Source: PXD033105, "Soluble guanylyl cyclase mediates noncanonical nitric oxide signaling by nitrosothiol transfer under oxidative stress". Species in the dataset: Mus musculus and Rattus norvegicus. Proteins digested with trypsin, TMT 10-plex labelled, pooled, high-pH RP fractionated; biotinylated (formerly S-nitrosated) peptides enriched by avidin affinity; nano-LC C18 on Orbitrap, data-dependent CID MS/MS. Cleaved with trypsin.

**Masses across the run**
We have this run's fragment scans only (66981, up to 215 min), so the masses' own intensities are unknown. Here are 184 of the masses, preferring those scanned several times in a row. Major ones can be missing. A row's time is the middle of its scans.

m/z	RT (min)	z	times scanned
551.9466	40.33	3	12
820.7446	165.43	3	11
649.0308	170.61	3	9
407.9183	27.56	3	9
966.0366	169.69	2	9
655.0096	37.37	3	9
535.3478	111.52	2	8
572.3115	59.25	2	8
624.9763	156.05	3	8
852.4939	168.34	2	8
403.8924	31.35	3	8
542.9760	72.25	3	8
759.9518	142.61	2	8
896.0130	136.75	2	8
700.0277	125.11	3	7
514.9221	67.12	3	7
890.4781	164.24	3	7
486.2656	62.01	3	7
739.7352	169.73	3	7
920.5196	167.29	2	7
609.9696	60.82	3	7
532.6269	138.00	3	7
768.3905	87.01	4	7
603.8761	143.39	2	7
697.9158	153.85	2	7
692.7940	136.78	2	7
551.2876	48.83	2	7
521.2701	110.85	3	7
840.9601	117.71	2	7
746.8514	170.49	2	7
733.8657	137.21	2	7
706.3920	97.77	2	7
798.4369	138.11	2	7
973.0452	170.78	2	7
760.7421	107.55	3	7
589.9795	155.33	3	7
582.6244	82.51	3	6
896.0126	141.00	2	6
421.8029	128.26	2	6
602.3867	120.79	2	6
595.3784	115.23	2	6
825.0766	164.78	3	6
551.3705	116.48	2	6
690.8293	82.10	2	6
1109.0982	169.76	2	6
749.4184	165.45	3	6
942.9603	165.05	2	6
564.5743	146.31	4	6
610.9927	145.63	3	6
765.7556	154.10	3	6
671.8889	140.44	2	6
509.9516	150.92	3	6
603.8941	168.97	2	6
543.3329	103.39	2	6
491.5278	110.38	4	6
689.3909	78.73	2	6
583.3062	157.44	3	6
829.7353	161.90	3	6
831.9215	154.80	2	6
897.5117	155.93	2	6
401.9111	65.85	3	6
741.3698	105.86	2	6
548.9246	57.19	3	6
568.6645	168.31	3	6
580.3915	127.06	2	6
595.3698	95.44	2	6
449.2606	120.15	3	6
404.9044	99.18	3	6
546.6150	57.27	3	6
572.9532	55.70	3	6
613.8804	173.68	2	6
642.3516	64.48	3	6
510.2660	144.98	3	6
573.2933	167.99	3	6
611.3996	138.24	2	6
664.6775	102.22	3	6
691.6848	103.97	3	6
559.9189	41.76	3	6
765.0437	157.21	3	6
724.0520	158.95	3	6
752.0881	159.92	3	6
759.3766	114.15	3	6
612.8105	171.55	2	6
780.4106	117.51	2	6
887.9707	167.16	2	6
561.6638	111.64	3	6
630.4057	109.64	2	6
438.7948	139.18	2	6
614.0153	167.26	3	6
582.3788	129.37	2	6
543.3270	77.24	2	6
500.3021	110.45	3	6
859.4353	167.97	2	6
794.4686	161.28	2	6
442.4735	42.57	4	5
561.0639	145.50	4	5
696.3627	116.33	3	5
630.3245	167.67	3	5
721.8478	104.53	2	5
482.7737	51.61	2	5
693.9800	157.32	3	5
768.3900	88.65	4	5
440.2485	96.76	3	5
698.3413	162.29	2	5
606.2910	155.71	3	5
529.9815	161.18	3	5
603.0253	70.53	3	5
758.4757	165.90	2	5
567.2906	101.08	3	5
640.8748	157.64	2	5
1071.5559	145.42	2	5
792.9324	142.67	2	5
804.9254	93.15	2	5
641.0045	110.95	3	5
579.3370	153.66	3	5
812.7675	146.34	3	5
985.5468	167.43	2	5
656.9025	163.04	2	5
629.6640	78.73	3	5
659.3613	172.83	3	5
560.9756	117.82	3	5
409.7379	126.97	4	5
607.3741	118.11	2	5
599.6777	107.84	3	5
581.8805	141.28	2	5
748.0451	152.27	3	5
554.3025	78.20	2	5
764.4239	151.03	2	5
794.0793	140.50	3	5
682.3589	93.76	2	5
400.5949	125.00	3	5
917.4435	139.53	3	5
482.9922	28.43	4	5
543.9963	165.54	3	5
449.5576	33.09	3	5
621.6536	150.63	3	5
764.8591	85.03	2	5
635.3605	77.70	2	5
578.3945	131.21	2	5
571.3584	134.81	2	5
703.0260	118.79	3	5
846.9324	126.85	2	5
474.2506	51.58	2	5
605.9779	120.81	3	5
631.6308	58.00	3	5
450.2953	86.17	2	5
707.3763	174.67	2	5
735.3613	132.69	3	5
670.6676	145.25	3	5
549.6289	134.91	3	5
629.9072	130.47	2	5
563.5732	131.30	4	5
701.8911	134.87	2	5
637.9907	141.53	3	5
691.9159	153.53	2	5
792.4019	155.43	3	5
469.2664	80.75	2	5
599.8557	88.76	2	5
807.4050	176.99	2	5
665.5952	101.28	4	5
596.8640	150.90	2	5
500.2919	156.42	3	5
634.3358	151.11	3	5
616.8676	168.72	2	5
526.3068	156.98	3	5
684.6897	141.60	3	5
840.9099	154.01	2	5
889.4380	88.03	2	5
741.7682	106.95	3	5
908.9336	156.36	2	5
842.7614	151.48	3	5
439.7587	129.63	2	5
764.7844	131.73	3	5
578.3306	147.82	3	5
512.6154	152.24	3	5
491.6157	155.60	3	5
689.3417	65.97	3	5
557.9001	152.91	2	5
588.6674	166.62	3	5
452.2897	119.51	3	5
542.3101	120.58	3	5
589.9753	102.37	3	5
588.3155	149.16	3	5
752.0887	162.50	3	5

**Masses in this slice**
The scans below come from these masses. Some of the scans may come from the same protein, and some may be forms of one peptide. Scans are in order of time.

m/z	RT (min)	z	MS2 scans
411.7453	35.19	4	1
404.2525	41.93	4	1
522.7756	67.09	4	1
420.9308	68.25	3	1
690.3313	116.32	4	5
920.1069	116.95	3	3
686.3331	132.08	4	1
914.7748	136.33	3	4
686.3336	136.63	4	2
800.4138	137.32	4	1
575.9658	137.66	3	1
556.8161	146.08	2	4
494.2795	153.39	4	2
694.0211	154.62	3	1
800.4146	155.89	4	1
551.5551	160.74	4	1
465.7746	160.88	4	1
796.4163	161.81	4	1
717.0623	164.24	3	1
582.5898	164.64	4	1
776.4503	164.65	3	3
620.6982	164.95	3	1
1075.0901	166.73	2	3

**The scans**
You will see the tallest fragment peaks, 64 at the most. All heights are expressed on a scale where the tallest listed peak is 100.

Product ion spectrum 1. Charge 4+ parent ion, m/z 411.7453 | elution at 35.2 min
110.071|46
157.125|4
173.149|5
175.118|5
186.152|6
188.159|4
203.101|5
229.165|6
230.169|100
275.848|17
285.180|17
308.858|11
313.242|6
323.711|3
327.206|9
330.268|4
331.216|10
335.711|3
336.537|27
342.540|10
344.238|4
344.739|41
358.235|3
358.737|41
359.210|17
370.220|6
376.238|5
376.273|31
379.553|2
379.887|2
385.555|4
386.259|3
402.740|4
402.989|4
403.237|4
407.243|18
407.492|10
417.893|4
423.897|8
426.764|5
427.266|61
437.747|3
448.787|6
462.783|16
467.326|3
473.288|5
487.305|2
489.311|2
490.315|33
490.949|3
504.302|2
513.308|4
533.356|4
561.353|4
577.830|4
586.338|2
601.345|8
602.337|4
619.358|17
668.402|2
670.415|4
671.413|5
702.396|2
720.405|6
Fragment assignments: 376.273 (y1), 490.315 (y2), 619.358 (y3), 720.405 (y4), 359.210 (b1), 358.737 (b2^2+), 427.266 (b3^2+), 285.180 (b3^3+), 462.783 (b4^2+), 308.858 (b4^3+), 513.308 (b5^2+), 342.540 (b5^3+), 577.830 (b6^2+), 385.555 (b6^3+), 473.288 (y2-NH3), 601.345 (y3-H2O), 702.396 (y4-H2O), 504.302 (b5-H2O^2+), 331.216 (a1), 407.243 (precursor-H2O^4+), 407.492 (precursor-NH3^4+), 110.071 (immonium H), 230.169 (cleaved tag)
Best hit: [+229.1629]-EK[+229.1629]HATENK[+229.1629], probability 0.99

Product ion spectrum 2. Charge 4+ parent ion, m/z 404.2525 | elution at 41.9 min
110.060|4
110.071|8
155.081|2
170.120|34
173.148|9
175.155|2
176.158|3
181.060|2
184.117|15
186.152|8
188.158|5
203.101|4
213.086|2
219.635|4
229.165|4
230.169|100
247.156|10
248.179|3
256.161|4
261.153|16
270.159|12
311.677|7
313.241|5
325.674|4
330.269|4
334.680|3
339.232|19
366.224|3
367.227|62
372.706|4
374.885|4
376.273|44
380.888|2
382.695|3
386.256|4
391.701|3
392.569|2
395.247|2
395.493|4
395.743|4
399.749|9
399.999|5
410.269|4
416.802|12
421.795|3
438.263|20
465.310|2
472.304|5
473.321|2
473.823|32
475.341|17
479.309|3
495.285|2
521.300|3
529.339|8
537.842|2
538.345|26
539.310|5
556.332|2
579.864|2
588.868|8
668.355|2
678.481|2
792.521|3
Fragment assignments: 376.273 (y1), 475.341 (y2), 416.802 (y3^2+), 473.823 (y4^2+), 538.345 (y5^2+), 588.868 (y6^2+), 367.227 (b1), 184.117 (b1^2+), 438.263 (b2), 219.635 (b2^2+), 539.310 (b3), 270.159 (b3^2+), 668.355 (b4), 334.680 (b4^2+), 391.701 (b5^2+), 465.310 (y4-NH3^2+), 529.339 (y5-H2O^2+), 579.864 (y6-H2O^2+), 521.300 (b3-H2O), 261.153 (b3-H2O^2+), 325.674 (b4-H2O^2+), 382.695 (b5-H2O^2+), 339.232 (a1), 410.269 (a2), 399.749 (precursor-H2O^4+), 399.999 (precursor-NH3^4+), 472.304 (internal NK[+229.1629]), 110.071 (immonium H), 230.169 (cleaved tag)
Best hit: [+229.1629]-HATENK[+229.1629]VK[+229.1629], probability 0.99

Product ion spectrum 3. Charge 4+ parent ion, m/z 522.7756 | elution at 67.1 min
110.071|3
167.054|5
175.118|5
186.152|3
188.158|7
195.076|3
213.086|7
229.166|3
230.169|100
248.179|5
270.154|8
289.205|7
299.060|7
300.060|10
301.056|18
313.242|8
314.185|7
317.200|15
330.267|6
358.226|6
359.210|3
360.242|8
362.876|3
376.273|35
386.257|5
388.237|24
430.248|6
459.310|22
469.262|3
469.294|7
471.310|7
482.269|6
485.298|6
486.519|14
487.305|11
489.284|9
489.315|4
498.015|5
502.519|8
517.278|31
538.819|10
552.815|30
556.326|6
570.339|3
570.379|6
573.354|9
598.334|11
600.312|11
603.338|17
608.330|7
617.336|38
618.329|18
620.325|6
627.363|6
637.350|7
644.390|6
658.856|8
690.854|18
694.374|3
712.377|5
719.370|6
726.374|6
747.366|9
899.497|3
Fragment assignments: 376.273 (y1), 637.350 (y3), 317.200 (b1), 388.237 (b2), 517.278 (b3), 618.329 (b4), 747.366 (b5), 552.815 (b6^2+), 617.336 (b7^2+), 690.854 (b8^2+), 726.374 (b9^2+), 459.310 (y2-CH4SO), 573.354 (y3-CH4SO), 620.325 (y3-NH3), 644.390 (y4-CH4SO), 600.312 (b4-H2O), 608.330 (b7-H2O^2+), 289.205 (a1), 360.242 (a2), 489.284 (a3), 719.370 (a5), 230.169 (cleaved tag)
Best hit: [+229.1629]-SAETEK[+229.1629]EM[+15.9949]ANM[+15.9949]K[+229.1629], probability 0.99

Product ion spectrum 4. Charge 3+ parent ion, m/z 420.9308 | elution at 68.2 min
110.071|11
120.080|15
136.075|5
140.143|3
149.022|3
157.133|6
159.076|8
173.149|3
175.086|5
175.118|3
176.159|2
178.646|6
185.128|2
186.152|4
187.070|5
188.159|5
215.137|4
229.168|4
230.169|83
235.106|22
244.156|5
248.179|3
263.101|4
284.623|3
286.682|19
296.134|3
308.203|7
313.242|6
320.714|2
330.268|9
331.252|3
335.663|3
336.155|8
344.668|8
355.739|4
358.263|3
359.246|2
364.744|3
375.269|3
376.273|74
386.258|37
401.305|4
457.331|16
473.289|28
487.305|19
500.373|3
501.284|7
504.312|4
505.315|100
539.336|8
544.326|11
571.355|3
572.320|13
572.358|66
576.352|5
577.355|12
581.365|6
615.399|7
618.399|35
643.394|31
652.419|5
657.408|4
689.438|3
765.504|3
Fragment assignments: 376.273 (y1), 505.315 (y2), 618.399 (y3), 689.438 (y4), 581.365 (y6^2+), 457.331 (b2), 229.168 (b2^2+), 572.358 (b3), 286.682 (b3^2+), 643.394 (b4), 358.263 (y1-H2O), 359.246 (y1-NH3), 487.305 (y2-H2O), 244.156 (y2-H2O^2+), 615.399 (a4), 157.133 (internal AL-CO), 159.076 (internal DA-CO), 185.128 (internal AL), 187.070 (internal DA), 473.289 (internal K[+229.1629]D), 544.326 (internal K[+229.1629]DA), 657.408 (internal K[+229.1629]DAL), 230.169 (cleaved tag)
Best hit: VK[+229.1629]DALEK[+229.1629], probability 0.90

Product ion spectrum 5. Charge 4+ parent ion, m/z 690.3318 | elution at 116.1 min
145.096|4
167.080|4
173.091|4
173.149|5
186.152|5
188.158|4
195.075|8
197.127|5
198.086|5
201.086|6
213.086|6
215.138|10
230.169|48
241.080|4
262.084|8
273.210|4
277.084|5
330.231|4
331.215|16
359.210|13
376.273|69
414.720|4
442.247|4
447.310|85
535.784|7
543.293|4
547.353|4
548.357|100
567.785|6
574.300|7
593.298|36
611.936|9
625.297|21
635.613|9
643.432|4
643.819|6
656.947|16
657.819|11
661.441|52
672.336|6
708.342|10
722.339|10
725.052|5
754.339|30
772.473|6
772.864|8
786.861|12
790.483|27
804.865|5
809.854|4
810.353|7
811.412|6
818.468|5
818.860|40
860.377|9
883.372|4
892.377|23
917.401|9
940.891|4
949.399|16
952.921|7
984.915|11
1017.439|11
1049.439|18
Fragment assignments: 376.273 (y1), 447.310 (y2), 548.357 (y3), 661.441 (y4), 790.483 (y5), 359.210 (b1), 567.785 (b7^2+), 625.297 (b8^2+), 754.339 (b10^2+), 818.860 (b11^2+), 892.377 (b12^2+), 949.399 (b13^2+), 984.915 (b14^2+), 1049.439 (b15^2+), 643.432 (y4-H2O), 772.473 (y5-H2O), 442.247 (b2-CH4SO), 543.293 (b3-CH4SO), 672.336 (b4-CH4SO), 809.854 (b11-H2O^2+), 810.353 (b11-NH3^2+), 883.372 (b12-H2O^2+), 940.891 (b13-NH3^2+), 331.215 (a1), 145.096 (internal TA-CO), 173.091 (internal TA), 197.127 (internal LT-H2O), 201.086 (internal AE), 215.138 (internal LT), 262.084 (internal M[+15.9949]N), 277.084 (internal EM[+15.9949]), 230.169 (cleaved tag)
Best hit: [+229.1629]-EM[+15.9949]TERLEDEEEM[+15.9949]NAELTAK[+229.1629], probability 0.99

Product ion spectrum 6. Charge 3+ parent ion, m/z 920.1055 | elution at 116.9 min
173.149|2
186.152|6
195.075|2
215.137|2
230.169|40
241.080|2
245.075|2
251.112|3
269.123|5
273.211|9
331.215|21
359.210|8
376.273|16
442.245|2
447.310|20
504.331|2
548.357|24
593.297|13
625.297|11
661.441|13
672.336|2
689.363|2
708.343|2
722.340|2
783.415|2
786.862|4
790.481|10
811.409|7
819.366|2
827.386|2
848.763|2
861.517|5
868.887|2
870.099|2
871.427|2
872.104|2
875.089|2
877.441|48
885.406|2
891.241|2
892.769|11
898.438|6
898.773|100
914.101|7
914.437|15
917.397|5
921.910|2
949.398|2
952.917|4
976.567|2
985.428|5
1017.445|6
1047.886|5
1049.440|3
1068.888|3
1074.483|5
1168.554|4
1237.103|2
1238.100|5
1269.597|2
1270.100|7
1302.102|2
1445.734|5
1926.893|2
Same neutral mass as scan 5, in a different charge state. Recurring here: scan 5's b8^2+, b13^2+, b15^2+, y1, y2, y3, y4 and y5.
Fragment assignments: 376.273 (y1), 447.310 (y2), 548.357 (y3), 661.441 (y4), 790.481 (y5), 861.517 (y6), 359.210 (b1), 625.297 (b8^2+), 949.398 (b13^2+), 1049.440 (b15^2+), 868.887 (y13-NH3^2+), 442.245 (b2-CH4SO), 672.336 (b4-CH4SO), 331.215 (a1), 898.773 (precursor-CH4SO^3+), 914.101 (precursor-H2O^3+), 914.437 (precursor-NH3^3+), 230.169 (cleaved tag)
Best hit: [+229.1629]-EM[+15.9949]TERLEDEEEM[+15.9949]NAELTAK[+229.1629], probability 0.90

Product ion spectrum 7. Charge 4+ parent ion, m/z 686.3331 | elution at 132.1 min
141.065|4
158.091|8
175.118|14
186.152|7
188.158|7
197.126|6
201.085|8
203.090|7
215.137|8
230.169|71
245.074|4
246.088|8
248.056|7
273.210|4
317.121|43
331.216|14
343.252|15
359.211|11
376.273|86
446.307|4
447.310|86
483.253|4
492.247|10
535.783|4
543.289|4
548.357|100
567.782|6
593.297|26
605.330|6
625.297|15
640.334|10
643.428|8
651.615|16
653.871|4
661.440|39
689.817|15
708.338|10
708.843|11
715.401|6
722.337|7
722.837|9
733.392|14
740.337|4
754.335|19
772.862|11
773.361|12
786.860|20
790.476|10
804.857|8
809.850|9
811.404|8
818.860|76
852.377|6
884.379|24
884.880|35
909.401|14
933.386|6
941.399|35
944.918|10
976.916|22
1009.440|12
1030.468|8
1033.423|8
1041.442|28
Against scan 6, this peptide measures about 15.99 Da lighter. Shared peaks include that scan's b1, b8^2+, y1, y2, y3, y4 and y5. Shifted by that mass, divided by the ion's charge: that scan's b13^2+ to 941.399, b15^2+ to 1041.442.
Fragment assignments: 376.273 (y1), 447.310 (y2), 548.357 (y3), 661.440 (y4), 790.476 (y5), 359.211 (b1), 567.782 (b7^2+), 625.297 (b8^2+), 689.817 (b9^2+), 754.335 (b10^2+), 818.860 (b11^2+), 884.379 (b12^2+), 941.399 (b13^2+), 976.916 (b14^2+), 1041.442 (b15^2+), 643.428 (y4-H2O), 809.850 (b11-H2O^2+), 331.216 (a1), 197.126 (internal LT-H2O), 201.085 (internal AE), 215.137 (internal LT), 245.074 (internal ED), 246.088 (internal MN), 230.169 (cleaved tag), 884.880 (b12^2+ 13C)
Best hit: [+229.1629]-EM[+15.9949]TERLEDEEEMNAELTAK[+229.1629], probability 0.99

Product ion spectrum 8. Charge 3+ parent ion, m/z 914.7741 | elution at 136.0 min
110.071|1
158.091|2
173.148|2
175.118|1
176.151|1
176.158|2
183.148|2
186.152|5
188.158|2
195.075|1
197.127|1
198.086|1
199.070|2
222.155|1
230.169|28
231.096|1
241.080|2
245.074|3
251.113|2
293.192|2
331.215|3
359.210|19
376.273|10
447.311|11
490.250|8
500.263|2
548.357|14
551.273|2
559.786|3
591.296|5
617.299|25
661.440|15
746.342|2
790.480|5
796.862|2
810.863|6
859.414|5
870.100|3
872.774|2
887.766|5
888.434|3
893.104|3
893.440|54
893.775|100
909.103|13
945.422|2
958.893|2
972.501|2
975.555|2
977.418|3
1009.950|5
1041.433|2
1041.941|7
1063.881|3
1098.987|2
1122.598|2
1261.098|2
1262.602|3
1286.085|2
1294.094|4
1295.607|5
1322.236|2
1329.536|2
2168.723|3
Same neutral mass as scan 7, at another charge, but 4 min later. A modification may sit on another residue here, which would move the fragments between the two sites. Recurring here: scan 7's b1, b15^2+, y1, y2, y3, y4 and y5.
Fragment assignments: 376.273 (y1), 447.311 (y2), 548.357 (y3), 661.440 (y4), 790.480 (y5), 975.555 (y7), 1122.598 (y8), 359.210 (b1), 490.250 (b2), 591.296 (b3), 559.786 (b7^2+), 617.299 (b8^2+), 746.342 (b10^2+), 810.863 (b11^2+), 1041.433 (b15^2+), 859.414 (b5-NH3), 972.501 (b6-NH3), 551.273 (b7-NH3^2+), 331.215 (a1), 893.440 (precursor-CH4SO^3+), 909.103 (precursor-NH3^3+), 230.169 (cleaved tag), 893.775 (precursor-CH4SO^3+ 13C)
Best hit: [+229.1629]-EMTERLEDEEEM[+15.9949]NAELTAK[+229.1629], probability 0.99

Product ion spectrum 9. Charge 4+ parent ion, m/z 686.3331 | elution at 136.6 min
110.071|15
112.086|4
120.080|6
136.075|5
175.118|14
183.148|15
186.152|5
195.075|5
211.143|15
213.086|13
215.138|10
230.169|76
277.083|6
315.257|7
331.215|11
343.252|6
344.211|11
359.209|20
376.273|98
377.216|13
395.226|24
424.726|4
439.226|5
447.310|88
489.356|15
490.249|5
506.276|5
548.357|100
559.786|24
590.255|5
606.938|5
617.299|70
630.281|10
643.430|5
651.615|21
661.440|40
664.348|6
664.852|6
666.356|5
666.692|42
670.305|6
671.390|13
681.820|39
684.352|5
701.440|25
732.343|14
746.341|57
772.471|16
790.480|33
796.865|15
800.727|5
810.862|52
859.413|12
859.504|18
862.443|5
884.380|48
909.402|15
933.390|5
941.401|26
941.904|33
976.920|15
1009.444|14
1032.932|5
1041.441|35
Same precursor as scan 7, but 5 min later. A modification may sit on another residue here, which would move the fragments between the two sites. The peaks in common include that scan's b13^2+, b14^2+, b15^2+, y1, y2, y3, y4 and y5.
Fragment assignments: 376.273 (y1), 447.310 (y2), 548.357 (y3), 661.440 (y4), 790.480 (y5), 359.209 (b1), 490.249 (b2), 559.786 (b7^2+), 617.299 (b8^2+), 681.820 (b9^2+), 746.341 (b10^2+), 810.862 (b11^2+), 884.380 (b12^2+), 941.401 (b13^2+), 976.920 (b14^2+), 1041.441 (b15^2+), 643.430 (y4-H2O), 772.471 (y5-H2O), 859.413 (b5-NH3), 1032.932 (b15-NH3^2+), 331.215 (a1), 215.138 (internal LT), 277.083 (internal EM[+15.9949]), 112.086 (immonium R-NH3), 230.169 (cleaved tag), 941.904 (b13^2+ 13C)
Best hit: [+229.1629]-EMTERLEDEEEM[+15.9949]NAELTAK[+229.1629], probability 0.99

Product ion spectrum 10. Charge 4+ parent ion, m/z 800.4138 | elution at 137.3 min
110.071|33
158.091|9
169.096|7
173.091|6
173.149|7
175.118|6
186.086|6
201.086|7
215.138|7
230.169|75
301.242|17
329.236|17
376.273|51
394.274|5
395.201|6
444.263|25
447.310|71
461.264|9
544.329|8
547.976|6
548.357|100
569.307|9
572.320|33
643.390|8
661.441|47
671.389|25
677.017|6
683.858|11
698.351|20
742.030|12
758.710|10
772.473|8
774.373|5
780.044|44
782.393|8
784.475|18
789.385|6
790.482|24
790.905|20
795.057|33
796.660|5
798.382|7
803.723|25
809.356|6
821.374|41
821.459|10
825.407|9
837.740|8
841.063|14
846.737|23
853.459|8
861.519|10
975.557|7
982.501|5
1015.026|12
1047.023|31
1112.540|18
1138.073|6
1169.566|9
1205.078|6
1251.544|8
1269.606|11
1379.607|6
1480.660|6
Against scan 5, the neutral mass is about 440.33 Da heavier. Recurring here: that scan's y1, y2, y3, y4 and y5. Shifted by that mass, divided by the ion's charge: that scan's b12^2+ to 1112.540 (b14^2+ here), b13^2+ to 1169.566 (b15^2+ here), b14^2+ to 1205.078 (b16^2+ here), b15^2+ to 1269.606 (b17^2+ here).
Fragment assignments: 376.273 (y1), 447.310 (y2), 548.357 (y3), 661.441 (y4), 790.482 (y5), 861.519 (y6), 975.557 (y7), 329.236 (b1), 853.459 (b10^2+), 569.307 (b10^3+), 982.501 (b12^2+), 1047.023 (b13^2+), 698.351 (b13^3+), 1112.540 (b14^2+), 742.030 (b14^3+), 1169.566 (b15^2+), 780.044 (b15^3+), 1205.078 (b16^2+), 803.723 (b16^3+), 1269.606 (b17^2+), 846.737 (b17^3+), 772.473 (y5-H2O), 301.242 (a1), 158.091 (internal NA-CO), 173.091 (internal TA), 186.086 (internal NA), 201.086 (internal AE), 215.138 (internal LT), 230.169 (cleaved tag)
Best hit: [+229.1629]-VK[+229.1629]EM[+15.9949]TERLEDEEEMNAELTAK[+229.1629], probability 0.99

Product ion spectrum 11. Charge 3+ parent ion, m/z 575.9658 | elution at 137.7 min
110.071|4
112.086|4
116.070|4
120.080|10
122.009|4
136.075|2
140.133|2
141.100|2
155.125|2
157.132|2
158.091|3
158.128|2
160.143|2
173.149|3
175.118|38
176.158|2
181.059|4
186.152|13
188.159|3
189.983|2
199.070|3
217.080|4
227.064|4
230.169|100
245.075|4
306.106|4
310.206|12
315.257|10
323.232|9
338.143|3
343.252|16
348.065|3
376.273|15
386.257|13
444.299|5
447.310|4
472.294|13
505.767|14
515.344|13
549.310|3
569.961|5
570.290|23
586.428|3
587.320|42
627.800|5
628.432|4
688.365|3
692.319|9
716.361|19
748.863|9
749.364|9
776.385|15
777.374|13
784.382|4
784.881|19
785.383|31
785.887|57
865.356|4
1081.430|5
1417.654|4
Fragment assignments: 175.118 (y1), 323.232 (y3^2+), 505.767 (y6^2+), 570.290 (y7^2+), 627.800 (y8^2+), 692.319 (y9^2+), 343.252 (b1), 472.294 (b2), 587.320 (b3), 716.361 (b4), 865.356 (b5), 1081.430 (b7), 776.385 (b9^2+), 158.091 (y1-NH3), 515.344 (y2-NH3), 628.432 (y3-NH3), 315.257 (a1), 444.299 (a2), 688.365 (a4), 569.961 (precursor-H2O^3+), 112.086 (immonium R-NH3), 230.169 (cleaved tag)
Best hit: [+229.1629]-LEDEC[+45.9877]SELK[+229.1629]R, probability 0.99

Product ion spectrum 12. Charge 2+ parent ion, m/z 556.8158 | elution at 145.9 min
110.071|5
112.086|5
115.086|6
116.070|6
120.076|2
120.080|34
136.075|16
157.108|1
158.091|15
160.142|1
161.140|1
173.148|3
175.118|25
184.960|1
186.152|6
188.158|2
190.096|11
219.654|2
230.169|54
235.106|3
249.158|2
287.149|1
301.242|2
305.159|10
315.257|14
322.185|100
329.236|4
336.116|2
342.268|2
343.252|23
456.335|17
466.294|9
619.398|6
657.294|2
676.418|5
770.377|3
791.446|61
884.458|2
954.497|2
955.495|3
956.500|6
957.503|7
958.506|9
Fragment assignments: 175.118 (y1), 322.185 (y2), 657.294 (y5), 770.377 (y6), 343.252 (b1), 456.335 (b2), 619.398 (b3), 676.418 (b4), 791.446 (b5), 157.108 (y1-H2O), 158.091 (y1-NH3), 305.159 (y2-NH3), 315.257 (a1), 336.116 (internal YGD), 112.086 (immonium R-NH3), 120.080 (immonium F), 136.075 (immonium Y), 230.169 (cleaved tag)
Best hit: [+229.1629]-ILYGDFR, probability 0.99

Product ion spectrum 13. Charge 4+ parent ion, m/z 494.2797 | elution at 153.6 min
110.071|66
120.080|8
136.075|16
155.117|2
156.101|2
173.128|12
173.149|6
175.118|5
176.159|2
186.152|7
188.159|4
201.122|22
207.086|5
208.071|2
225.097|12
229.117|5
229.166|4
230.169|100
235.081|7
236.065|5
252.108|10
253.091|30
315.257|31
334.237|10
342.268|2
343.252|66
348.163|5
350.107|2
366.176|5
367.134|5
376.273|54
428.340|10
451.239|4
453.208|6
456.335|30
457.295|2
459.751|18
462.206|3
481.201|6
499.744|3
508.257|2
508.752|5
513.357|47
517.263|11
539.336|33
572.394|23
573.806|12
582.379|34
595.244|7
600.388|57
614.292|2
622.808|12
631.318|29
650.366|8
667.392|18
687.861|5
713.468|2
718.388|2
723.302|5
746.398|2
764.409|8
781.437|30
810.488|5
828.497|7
Fragment assignments: 376.273 (y1), 539.336 (y2), 667.392 (y3), 781.437 (y4), 459.751 (y5^2+), 517.263 (y6^2+), 573.806 (y7^2+), 631.318 (y8^2+), 687.861 (y9^2+), 343.252 (b1), 456.335 (b2), 513.357 (b3), 600.388 (b4), 713.468 (b5), 828.497 (b6), 718.388 (b11^2+), 650.366 (y3-NH3), 764.409 (y4-NH3), 451.239 (y5-NH3^2+), 508.257 (y6-H2O^2+), 508.752 (y6-NH3^2+), 622.808 (y8-NH3^2+), 582.379 (b4-H2O), 810.488 (b6-H2O), 315.257 (a1), 428.340 (a2), 572.394 (a4), 173.128 (internal SL-CO), 201.122 (internal SL), 225.097 (internal DH-CO), 229.117 (internal LD), 252.108 (internal HN), 253.091 (internal DH), 366.176 (internal IDH), 367.134 (internal DHN), 481.201 (internal DIDH), 110.071 (immonium H), 136.075 (immonium Y), 230.169 (cleaved tag)
Best hit: [+229.1629]-LLGSLDIDHNQYK[+229.1629], probability 0.99

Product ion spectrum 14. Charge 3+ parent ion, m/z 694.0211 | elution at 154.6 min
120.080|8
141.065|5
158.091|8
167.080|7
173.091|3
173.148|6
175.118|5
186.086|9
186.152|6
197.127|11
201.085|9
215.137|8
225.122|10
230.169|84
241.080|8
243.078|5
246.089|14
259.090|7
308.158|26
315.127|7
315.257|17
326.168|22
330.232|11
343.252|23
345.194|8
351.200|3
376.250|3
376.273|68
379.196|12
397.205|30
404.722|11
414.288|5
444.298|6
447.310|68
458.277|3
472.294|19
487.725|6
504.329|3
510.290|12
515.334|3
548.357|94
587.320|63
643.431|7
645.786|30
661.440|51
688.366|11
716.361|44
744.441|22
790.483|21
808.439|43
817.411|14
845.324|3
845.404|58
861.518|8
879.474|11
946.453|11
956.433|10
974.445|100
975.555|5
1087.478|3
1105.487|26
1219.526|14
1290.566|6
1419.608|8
Compared with scan 8, this peptide measures about 662.26 Da lighter. The peaks in common include that scan's y1, y2, y3, y4, y5 and y7.
Fragment assignments: 376.273 (y1), 447.310 (y2), 548.357 (y3), 661.440 (y4), 790.483 (y5), 861.518 (y6), 975.555 (y7), 343.252 (b1), 472.294 (b2), 587.320 (b3), 716.361 (b4), 845.404 (b5), 974.445 (b6), 1105.487 (b7), 1219.526 (b8), 1290.566 (b9), 1419.608 (b10), 643.431 (y4-H2O), 956.433 (b6-H2O), 1087.478 (b7-H2O), 315.257 (a1), 444.298 (a2), 688.366 (a4), 817.411 (a5), 946.453 (a6), 158.091 (internal NA-CO), 173.091 (internal TA), 186.086 (internal NA), 197.127 (internal LT-H2O), 201.085 (internal AE), 215.137 (internal LT), 241.080 (internal EE-H2O), 246.089 (internal MN), 259.090 (internal EE), 315.127 (internal NAE), 230.169 (cleaved tag)
Best hit: [+229.1629]-LEDEEEMNAELTAK[+229.1629], probability 0.99

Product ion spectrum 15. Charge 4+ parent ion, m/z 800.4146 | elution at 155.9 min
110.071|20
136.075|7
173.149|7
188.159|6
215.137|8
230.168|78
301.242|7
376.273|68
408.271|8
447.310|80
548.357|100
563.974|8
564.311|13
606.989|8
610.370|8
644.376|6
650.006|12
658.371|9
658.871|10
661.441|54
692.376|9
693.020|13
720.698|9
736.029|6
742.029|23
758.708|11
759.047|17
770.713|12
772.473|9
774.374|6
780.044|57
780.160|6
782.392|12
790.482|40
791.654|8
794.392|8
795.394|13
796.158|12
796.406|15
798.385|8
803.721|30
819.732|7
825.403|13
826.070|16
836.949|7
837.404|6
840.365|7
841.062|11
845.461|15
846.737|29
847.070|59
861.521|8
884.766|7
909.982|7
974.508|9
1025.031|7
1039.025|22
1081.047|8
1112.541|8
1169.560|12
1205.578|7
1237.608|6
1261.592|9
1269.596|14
Same precursor as scan 10, but 19 min later. A modification may sit on another residue here, which would move the fragments between the two sites. Shared peaks include that scan's b17^2+, b17^3+, y1, y2, y3, y4, y5 and y6.
Fragment assignments: 376.273 (y1), 447.310 (y2), 548.357 (y3), 661.441 (y4), 790.482 (y5), 861.521 (y6), 408.271 (b3^2+), 845.461 (b10^2+), 563.974 (b10^3+), 909.982 (b11^2+), 606.989 (b11^3+), 974.508 (b12^2+), 650.006 (b12^3+), 1039.025 (b13^2+), 693.020 (b13^3+), 1112.541 (b14^2+), 742.029 (b14^3+), 1169.560 (b15^2+), 780.044 (b15^3+), 803.721 (b16^3+), 1269.596 (b17^2+), 846.737 (b17^3+), 772.473 (y5-H2O), 658.371 (b7-NH3^2+), 836.949 (b10-NH3^2+), 301.242 (a1), 796.158 (precursor-NH3^4+), 215.137 (internal LT), 230.168 (cleaved tag), 564.311 (b10^3+ 13C), 658.871 (b7-NH3^2+ 13C), 796.406 (precursor-NH3^4+ 13C), 847.070 (b17^3+ 13C)
Best hit: [+229.1629]-VK[+229.1629]EMTERLEDEEEM[+15.9949]NAELTAK[+229.1629], probability 0.99

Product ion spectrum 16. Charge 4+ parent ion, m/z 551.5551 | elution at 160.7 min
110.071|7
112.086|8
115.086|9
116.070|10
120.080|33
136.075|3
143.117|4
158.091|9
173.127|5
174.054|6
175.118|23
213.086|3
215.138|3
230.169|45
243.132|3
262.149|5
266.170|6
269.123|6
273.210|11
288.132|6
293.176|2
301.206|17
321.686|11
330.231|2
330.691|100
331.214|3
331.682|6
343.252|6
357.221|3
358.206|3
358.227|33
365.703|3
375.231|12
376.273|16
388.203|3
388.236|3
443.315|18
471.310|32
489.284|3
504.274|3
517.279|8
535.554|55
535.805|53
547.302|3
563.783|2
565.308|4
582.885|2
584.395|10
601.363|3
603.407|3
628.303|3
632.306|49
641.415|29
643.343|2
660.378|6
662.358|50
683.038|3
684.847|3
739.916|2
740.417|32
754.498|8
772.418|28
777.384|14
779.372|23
Fragment assignments: 175.118 (y1), 262.149 (y2), 375.231 (y3), 266.170 (y4^2+), 660.378 (y5), 330.691 (y5^2+), 388.203 (y6^2+), 301.206 (b1), 358.227 (b2), 471.310 (b3), 584.395 (b4), 641.415 (b5), 754.498 (b6), 772.418 (b12^2+), 158.091 (y1-NH3), 357.221 (y3-H2O), 358.206 (y3-NH3), 643.343 (y5-NH3), 321.686 (y5-H2O^2+), 273.210 (a1), 330.231 (a2), 443.315 (a3), 535.554 (precursor-CH4SO^4+), 547.302 (precursor-NH3^4+), 215.138 (internal LE-CO), 243.132 (internal LE), 112.086 (immonium R-NH3), 230.169 (cleaved tag), 535.805 (precursor-CH4SO^4+ 13C)
Best hit: [+229.1629]-AGLLGLLEEM[+15.9949]RDERLSR, probability 0.99

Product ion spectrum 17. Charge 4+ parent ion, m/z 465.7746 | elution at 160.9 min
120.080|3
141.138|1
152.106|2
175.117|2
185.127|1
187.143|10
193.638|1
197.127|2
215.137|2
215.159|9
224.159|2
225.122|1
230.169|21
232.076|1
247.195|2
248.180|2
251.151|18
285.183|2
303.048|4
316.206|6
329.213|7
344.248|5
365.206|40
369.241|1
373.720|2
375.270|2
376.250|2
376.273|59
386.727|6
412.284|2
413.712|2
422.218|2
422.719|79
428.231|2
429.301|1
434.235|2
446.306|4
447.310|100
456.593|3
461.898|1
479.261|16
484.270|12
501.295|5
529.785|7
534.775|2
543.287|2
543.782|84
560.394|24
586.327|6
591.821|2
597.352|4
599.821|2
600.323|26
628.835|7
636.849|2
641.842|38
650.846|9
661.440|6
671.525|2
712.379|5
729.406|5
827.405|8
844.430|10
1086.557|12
Fragment assignments: 376.273 (y1), 447.310 (y2), 224.159 (y2^2+), 560.394 (y3), 661.440 (y4), 193.638 (b1^2+), 501.295 (b2), 251.151 (b2^2+), 729.406 (b4), 365.206 (b4^2+), 844.430 (b5), 422.719 (b5^2+), 479.261 (b6^2+), 1086.557 (b7), 543.782 (b7^2+), 600.323 (b8^2+), 650.846 (b9^2+), 429.301 (y2-H2O), 484.270 (b2-NH3), 597.352 (b3-NH3), 712.379 (b4-NH3), 827.405 (b5-NH3), 413.712 (b5-H2O^2+), 534.775 (b7-H2O^2+), 641.842 (b9-H2O^2+), 185.127 (internal LA), 187.143 (internal LT-CO), 197.127 (internal LT-H2O), 215.137 (internal LT), 230.169 (cleaved tag)
Best hit: [+229.1629]-RDIDDLELTLAK[+229.1629], probability 0.99

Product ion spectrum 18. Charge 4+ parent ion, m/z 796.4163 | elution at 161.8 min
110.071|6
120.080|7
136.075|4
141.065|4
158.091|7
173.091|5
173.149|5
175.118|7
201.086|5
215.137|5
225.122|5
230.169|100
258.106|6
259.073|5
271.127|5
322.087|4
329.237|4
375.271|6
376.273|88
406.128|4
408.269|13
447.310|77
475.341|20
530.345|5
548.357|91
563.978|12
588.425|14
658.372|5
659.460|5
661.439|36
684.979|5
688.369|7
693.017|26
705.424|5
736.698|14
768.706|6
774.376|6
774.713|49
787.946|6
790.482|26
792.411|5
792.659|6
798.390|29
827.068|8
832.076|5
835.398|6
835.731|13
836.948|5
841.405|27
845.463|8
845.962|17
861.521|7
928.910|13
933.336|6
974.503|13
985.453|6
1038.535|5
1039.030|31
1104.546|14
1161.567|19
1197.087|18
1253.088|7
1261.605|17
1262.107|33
Against scan 10, this peptide measures about 15.99 Da lighter. Recurring here: scan 10's b1, y1, y2, y3, y4, y5 and y6. Moved by the same mass, divided by the ion's charge: that scan's b10^2+ to 845.463, b10^3+ to 563.978, b12^2+ to 974.503, b13^2+ to 1039.030, b13^3+ to 693.017.
Fragment assignments: 376.273 (y1), 447.310 (y2), 548.357 (y3), 661.439 (y4), 790.482 (y5), 861.521 (y6), 329.237 (b1), 408.269 (b3^2+), 787.946 (b9^2+), 845.463 (b10^2+), 563.978 (b10^3+), 974.503 (b12^2+), 1039.030 (b13^2+), 693.017 (b13^3+), 1104.546 (b14^2+), 736.698 (b14^3+), 1161.567 (b15^2+), 774.713 (b15^3+), 1197.087 (b16^2+), 798.390 (b16^3+), 1261.605 (b17^2+), 841.405 (b17^3+), 530.345 (y3-H2O), 658.372 (b7-NH3^2+), 836.948 (b10-NH3^2+), 1253.088 (b17-NH3^2+), 173.091 (internal TA), 201.086 (internal AE), 215.137 (internal LT), 230.169 (cleaved tag), 1262.107 (b17^2+ 13C)
Best hit: [+229.1629]-VK[+229.1629]EMTERLEDEEEMNAELTAK[+229.1629], probability 0.99

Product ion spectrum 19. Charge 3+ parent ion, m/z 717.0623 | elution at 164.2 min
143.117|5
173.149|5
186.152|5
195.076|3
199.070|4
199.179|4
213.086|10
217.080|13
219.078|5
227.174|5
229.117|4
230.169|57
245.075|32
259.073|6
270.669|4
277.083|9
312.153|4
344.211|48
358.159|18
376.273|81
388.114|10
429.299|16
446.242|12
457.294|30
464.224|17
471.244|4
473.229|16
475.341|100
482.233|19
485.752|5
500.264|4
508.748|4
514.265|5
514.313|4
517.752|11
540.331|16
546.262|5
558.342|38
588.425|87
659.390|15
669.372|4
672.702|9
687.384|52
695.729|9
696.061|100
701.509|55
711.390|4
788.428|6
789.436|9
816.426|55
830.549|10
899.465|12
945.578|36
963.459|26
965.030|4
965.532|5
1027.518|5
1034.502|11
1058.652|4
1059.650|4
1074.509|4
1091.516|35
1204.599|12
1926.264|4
Fragment assignments: 376.273 (y1), 475.341 (y2), 588.425 (y3), 701.509 (y4), 830.549 (y5), 945.578 (y6), 1058.652 (y7), 344.211 (b1), 457.294 (b2), 558.342 (b3), 687.384 (b4), 816.426 (b5), 963.459 (b6), 1034.502 (b7), 1091.516 (b8), 1204.599 (b9), 540.331 (b3-H2O), 669.372 (b4-H2O), 899.465 (b6-CH4SO), 1027.518 (b8-CH4SO), 429.299 (a2), 659.390 (a4), 788.428 (a5), 695.729 (precursor-CH4SO^3+), 711.390 (precursor-NH3^3+), 199.179 (internal II-CO), 217.080 (internal DE-CO), 219.078 (internal M[+15.9949]A), 227.174 (internal II), 229.117 (internal LD), 245.075 (internal DE), 259.073 (internal EM[+15.9949]-H2O), 277.083 (internal EM[+15.9949]), 358.159 (internal LDE), 471.244 (internal LDEI), 230.169 (cleaved tag), 1059.650 (y7 13C)
Best hit: [+229.1629]-NLTEEM[+15.9949]AGLDEIIVK[+229.1629], probability 0.99

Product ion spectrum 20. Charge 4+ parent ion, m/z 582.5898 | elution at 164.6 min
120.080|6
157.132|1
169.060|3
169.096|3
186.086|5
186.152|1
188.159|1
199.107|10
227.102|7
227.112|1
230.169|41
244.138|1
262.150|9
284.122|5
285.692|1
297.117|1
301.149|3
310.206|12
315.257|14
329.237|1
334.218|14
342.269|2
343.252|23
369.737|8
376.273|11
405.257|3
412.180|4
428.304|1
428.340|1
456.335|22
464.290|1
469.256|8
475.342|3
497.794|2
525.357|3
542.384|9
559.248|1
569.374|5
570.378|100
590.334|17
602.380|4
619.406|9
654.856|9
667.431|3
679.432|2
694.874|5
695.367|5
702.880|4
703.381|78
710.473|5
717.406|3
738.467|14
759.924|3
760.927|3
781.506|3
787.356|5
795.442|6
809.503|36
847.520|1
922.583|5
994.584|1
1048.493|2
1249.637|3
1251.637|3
Fragment assignments: 376.273 (y1), 619.406 (y3), 310.206 (y3^2+), 847.520 (y5), 994.584 (y6), 497.794 (y6^2+), 590.334 (y8^2+), 654.856 (y9^2+), 703.381 (y10^2+), 469.256 (y10^3+), 759.924 (y11^2+), 795.442 (y12^2+), 343.252 (b1), 456.335 (b2), 570.378 (b3), 667.431 (b4), 738.467 (b5), 809.503 (b6), 922.583 (b7), 602.380 (y3-NH3), 717.406 (y4-NH3), 694.874 (y10-NH3^2+), 315.257 (a1), 428.340 (a2), 542.384 (a3), 710.473 (a5), 781.506 (a6), 169.096 (internal PA), 186.086 (internal GQ), 199.107 (internal PE-CO), 227.102 (internal PE), 244.138 (internal SR), 284.122 (internal PEG), 412.180 (internal PEGQ), 559.248 (internal PEGQF), 120.080 (immonium F), 230.169 (cleaved tag)
Best hit: [+229.1629]-ILNPAAIPEGQFIDSRK[+229.1629], probability 0.99

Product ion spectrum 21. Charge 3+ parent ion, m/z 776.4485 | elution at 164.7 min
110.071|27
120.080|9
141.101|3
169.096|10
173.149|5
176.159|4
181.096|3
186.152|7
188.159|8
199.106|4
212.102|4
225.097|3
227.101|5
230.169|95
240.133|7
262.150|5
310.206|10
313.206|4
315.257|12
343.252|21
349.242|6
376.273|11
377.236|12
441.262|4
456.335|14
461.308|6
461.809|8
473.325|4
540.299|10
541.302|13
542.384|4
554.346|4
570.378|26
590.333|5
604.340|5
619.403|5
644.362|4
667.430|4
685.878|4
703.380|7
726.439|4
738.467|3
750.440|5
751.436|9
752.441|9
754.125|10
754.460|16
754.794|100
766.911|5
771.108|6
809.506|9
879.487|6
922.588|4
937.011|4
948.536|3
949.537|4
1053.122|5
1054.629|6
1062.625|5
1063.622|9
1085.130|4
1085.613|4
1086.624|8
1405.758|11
Same neutral mass as scan 20, in a different charge state and at about the same time. The peaks in common include scan 20's b5, b6, b7, y1, y3, y3^2+, y8^2+ and y10^2+.
Fragment assignments: 376.273 (y1), 619.403 (y3), 310.206 (y3^2+), 590.333 (y8^2+), 1405.758 (y10), 703.380 (y10^2+), 879.487 (y14^2+), 343.252 (b1), 456.335 (b2), 570.378 (b3), 667.430 (b4), 738.467 (b5), 809.506 (b6), 922.588 (b7), 315.257 (a1), 542.384 (a3), 240.133 (internal PAA), 120.080 (immonium F), 230.169 (cleaved tag)
Best hit: [+229.1629]-ILNPAAIPEGQFIDSRK[+229.1629], probability 0.99

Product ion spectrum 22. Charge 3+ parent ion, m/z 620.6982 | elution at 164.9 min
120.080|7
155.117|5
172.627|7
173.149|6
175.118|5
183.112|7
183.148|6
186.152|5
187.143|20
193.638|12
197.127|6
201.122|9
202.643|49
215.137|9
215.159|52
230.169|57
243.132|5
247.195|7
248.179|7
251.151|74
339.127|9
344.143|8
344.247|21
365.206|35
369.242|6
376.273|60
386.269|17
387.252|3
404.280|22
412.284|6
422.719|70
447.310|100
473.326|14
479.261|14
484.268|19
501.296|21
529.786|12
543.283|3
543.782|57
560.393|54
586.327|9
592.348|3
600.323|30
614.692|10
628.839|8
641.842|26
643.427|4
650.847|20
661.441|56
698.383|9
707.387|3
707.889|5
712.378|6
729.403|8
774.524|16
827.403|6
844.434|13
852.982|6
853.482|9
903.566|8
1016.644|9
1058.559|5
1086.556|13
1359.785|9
Same neutral mass as scan 17, at another charge, but 4 min later. Recurring here: scan 17's b7, b7^2+, b8^2+, b9^2+, y1, y2, y3 and y4.
Fragment assignments: 376.273 (y1), 447.310 (y2), 560.393 (y3), 661.441 (y4), 774.524 (y5), 903.566 (y6), 1016.644 (y7), 1359.785 (y10), 386.269 (b1), 193.638 (b1^2+), 501.296 (b2), 251.151 (b2^2+), 729.403 (b4), 365.206 (b4^2+), 844.434 (b5), 422.719 (b5^2+), 479.261 (b6^2+), 1086.556 (b7), 543.782 (b7^2+), 600.323 (b8^2+), 650.847 (b9^2+), 707.387 (b10^2+), 643.427 (y4-H2O), 484.268 (b2-NH3), 712.378 (b4-NH3), 827.403 (b5-NH3), 641.842 (b9-H2O^2+), 698.383 (b10-H2O^2+), 1058.559 (a7), 614.692 (precursor-H2O^3+), 187.143 (internal LT-CO), 197.127 (internal LT-H2O), 215.137 (internal LT), 243.132 (internal LE), 344.143 (internal DID), 230.169 (cleaved tag), 707.889 (b10^2+ 13C)
Best hit: [+229.1629]-RDIDDLELTLAK[+229.1629], probability 0.99

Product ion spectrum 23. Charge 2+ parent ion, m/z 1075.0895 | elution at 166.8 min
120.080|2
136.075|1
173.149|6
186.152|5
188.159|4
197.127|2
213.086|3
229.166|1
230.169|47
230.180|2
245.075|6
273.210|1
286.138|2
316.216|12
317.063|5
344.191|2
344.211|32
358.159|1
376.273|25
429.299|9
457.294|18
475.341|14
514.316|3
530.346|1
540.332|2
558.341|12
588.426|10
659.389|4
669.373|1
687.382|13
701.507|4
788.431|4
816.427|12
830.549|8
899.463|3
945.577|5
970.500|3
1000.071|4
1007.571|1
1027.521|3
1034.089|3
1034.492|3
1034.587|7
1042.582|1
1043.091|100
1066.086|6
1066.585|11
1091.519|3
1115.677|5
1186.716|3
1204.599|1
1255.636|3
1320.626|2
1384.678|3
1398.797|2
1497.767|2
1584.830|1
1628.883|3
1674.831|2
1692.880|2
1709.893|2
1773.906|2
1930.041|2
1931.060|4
The same neutral mass as scan 19, at another charge, but 3 min later. The peaks in common include that scan's b8, b9, y1, y2, y3, y4, y5 and y6.
Fragment assignments: 376.273 (y1), 475.341 (y2), 588.426 (y3), 701.507 (y4), 830.549 (y5), 945.577 (y6), 1115.677 (y8), 1186.716 (y9), 1692.880 (y13), 344.211 (b1), 457.294 (b2), 558.341 (b3), 687.382 (b4), 816.427 (b5), 1034.492 (b7), 1091.519 (b8), 1204.599 (b9), 1674.831 (b13), 1773.906 (b14), 1398.797 (y11-CH4SO), 1628.883 (y13-CH4SO), 540.332 (b3-H2O), 669.373 (b4-H2O), 899.463 (b6-CH4SO), 970.500 (b7-CH4SO), 1027.521 (b8-CH4SO), 1255.636 (b10-CH4SO), 1384.678 (b11-CH4SO), 1709.893 (b14-CH4SO), 316.216 (a1), 429.299 (a2), 530.346 (a3), 659.389 (a4), 788.431 (a5), 1043.091 (precursor-CH4SO^2+), 1066.086 (precursor-H2O^2+), 245.075 (internal DE), 286.138 (internal GLD), 358.159 (internal LDE), 230.169 (cleaved tag), 1066.585 (precursor-H2O^2+ 13C)
Best hit: [+229.1629]-NLTEEM[+15.9949]AGLDEIIVK[+229.1629], probability 0.99

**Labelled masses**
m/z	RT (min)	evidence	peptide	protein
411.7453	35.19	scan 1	[+229.1629]-EK[+229.1629]HATENK[+229.1629]	Myh7 (or a close relative)
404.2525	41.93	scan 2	[+229.1629]-HATENK[+229.1629]VK[+229.1629]	Myh7 (or a close relative)
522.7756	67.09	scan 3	[+229.1629]-SAETEK[+229.1629]EM[+15.9949]ANM[+15.9949]K[+229.1629]	Myh7 (or a close relative)
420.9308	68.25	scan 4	VK[+229.1629]DALEK[+229.1629]	Myh7 (or a close relative)
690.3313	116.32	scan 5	[+229.1629]-EM[+15.9949]TERLEDEEEM[+15.9949]NAELTAK[+229.1629]	Myh7 (or a close relative)
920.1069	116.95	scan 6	[+229.1629]-EM[+15.9949]TERLEDEEEM[+15.9949]NAELTAK[+229.1629]	Myh7 (or a close relative)
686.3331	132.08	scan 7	[+229.1629]-EM[+15.9949]TERLEDEEEMNAELTAK[+229.1629]	Myh7 (or a close relative)
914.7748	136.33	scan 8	[+229.1629]-EMTERLEDEEEM[+15.9949]NAELTAK[+229.1629]	Myh7 (or a close relative)
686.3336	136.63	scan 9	[+229.1629]-EMTERLEDEEEM[+15.9949]NAELTAK[+229.1629]	Myh7 (or a close relative)
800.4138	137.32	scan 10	[+229.1629]-VK[+229.1629]EM[+15.9949]TERLEDEEEMNAELTAK[+229.1629]	Myh7 (or a close relative)
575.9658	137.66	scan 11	[+229.1629]-LEDEC[+45.9877]SELK[+229.1629]R	Myh7
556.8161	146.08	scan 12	[+229.1629]-ILYGDFR	Myh7 (or a close relative)
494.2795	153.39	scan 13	[+229.1629]-LLGSLDIDHNQYK[+229.1629]	Myh7 (or a close relative)
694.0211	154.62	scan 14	[+229.1629]-LEDEEEMNAELTAK[+229.1629]	Myh7 (or a close relative)
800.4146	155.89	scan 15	[+229.1629]-VK[+229.1629]EMTERLEDEEEM[+15.9949]NAELTAK[+229.1629]	Myh7 (or a close relative)
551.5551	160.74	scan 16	[+229.1629]-AGLLGLLEEM[+15.9949]RDERLSR	Myh7 (or a close relative)
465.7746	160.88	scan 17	[+229.1629]-RDIDDLELTLAK[+229.1629]	Myh7
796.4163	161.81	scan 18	[+229.1629]-VK[+229.1629]EMTERLEDEEEMNAELTAK[+229.1629]	Myh7 (or a close relative)
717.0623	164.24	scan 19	[+229.1629]-NLTEEM[+15.9949]AGLDEIIVK[+229.1629]	Myh7
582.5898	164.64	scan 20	[+229.1629]-ILNPAAIPEGQFIDSRK[+229.1629]	Myh7 (or a close relative)
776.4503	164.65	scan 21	[+229.1629]-ILNPAAIPEGQFIDSRK[+229.1629]	Myh7 (or a close relative)
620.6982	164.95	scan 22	[+229.1629]-RDIDDLELTLAK[+229.1629]	Myh7
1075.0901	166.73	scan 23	[+229.1629]-NLTEEM[+15.9949]AGLDEIIVK[+229.1629]	Myh7

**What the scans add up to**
- Scans 1, 2, 3, 4, 5, 6, 7, 8, 9, 10, 11, 12, 13, 14, 15, 16, 17, 18, 19, 20, 21, 22 and 23: 14 peptides of Myosin-7 (Myh7, P02564, Rattus norvegicus). These scans cover residues 713-719, 724-740, 745-757, 767-783, 842-853, 859-865, 919-939, 943-963 and 967-991 of its 1935 residues. 11 of the peptides could also come from a close relative.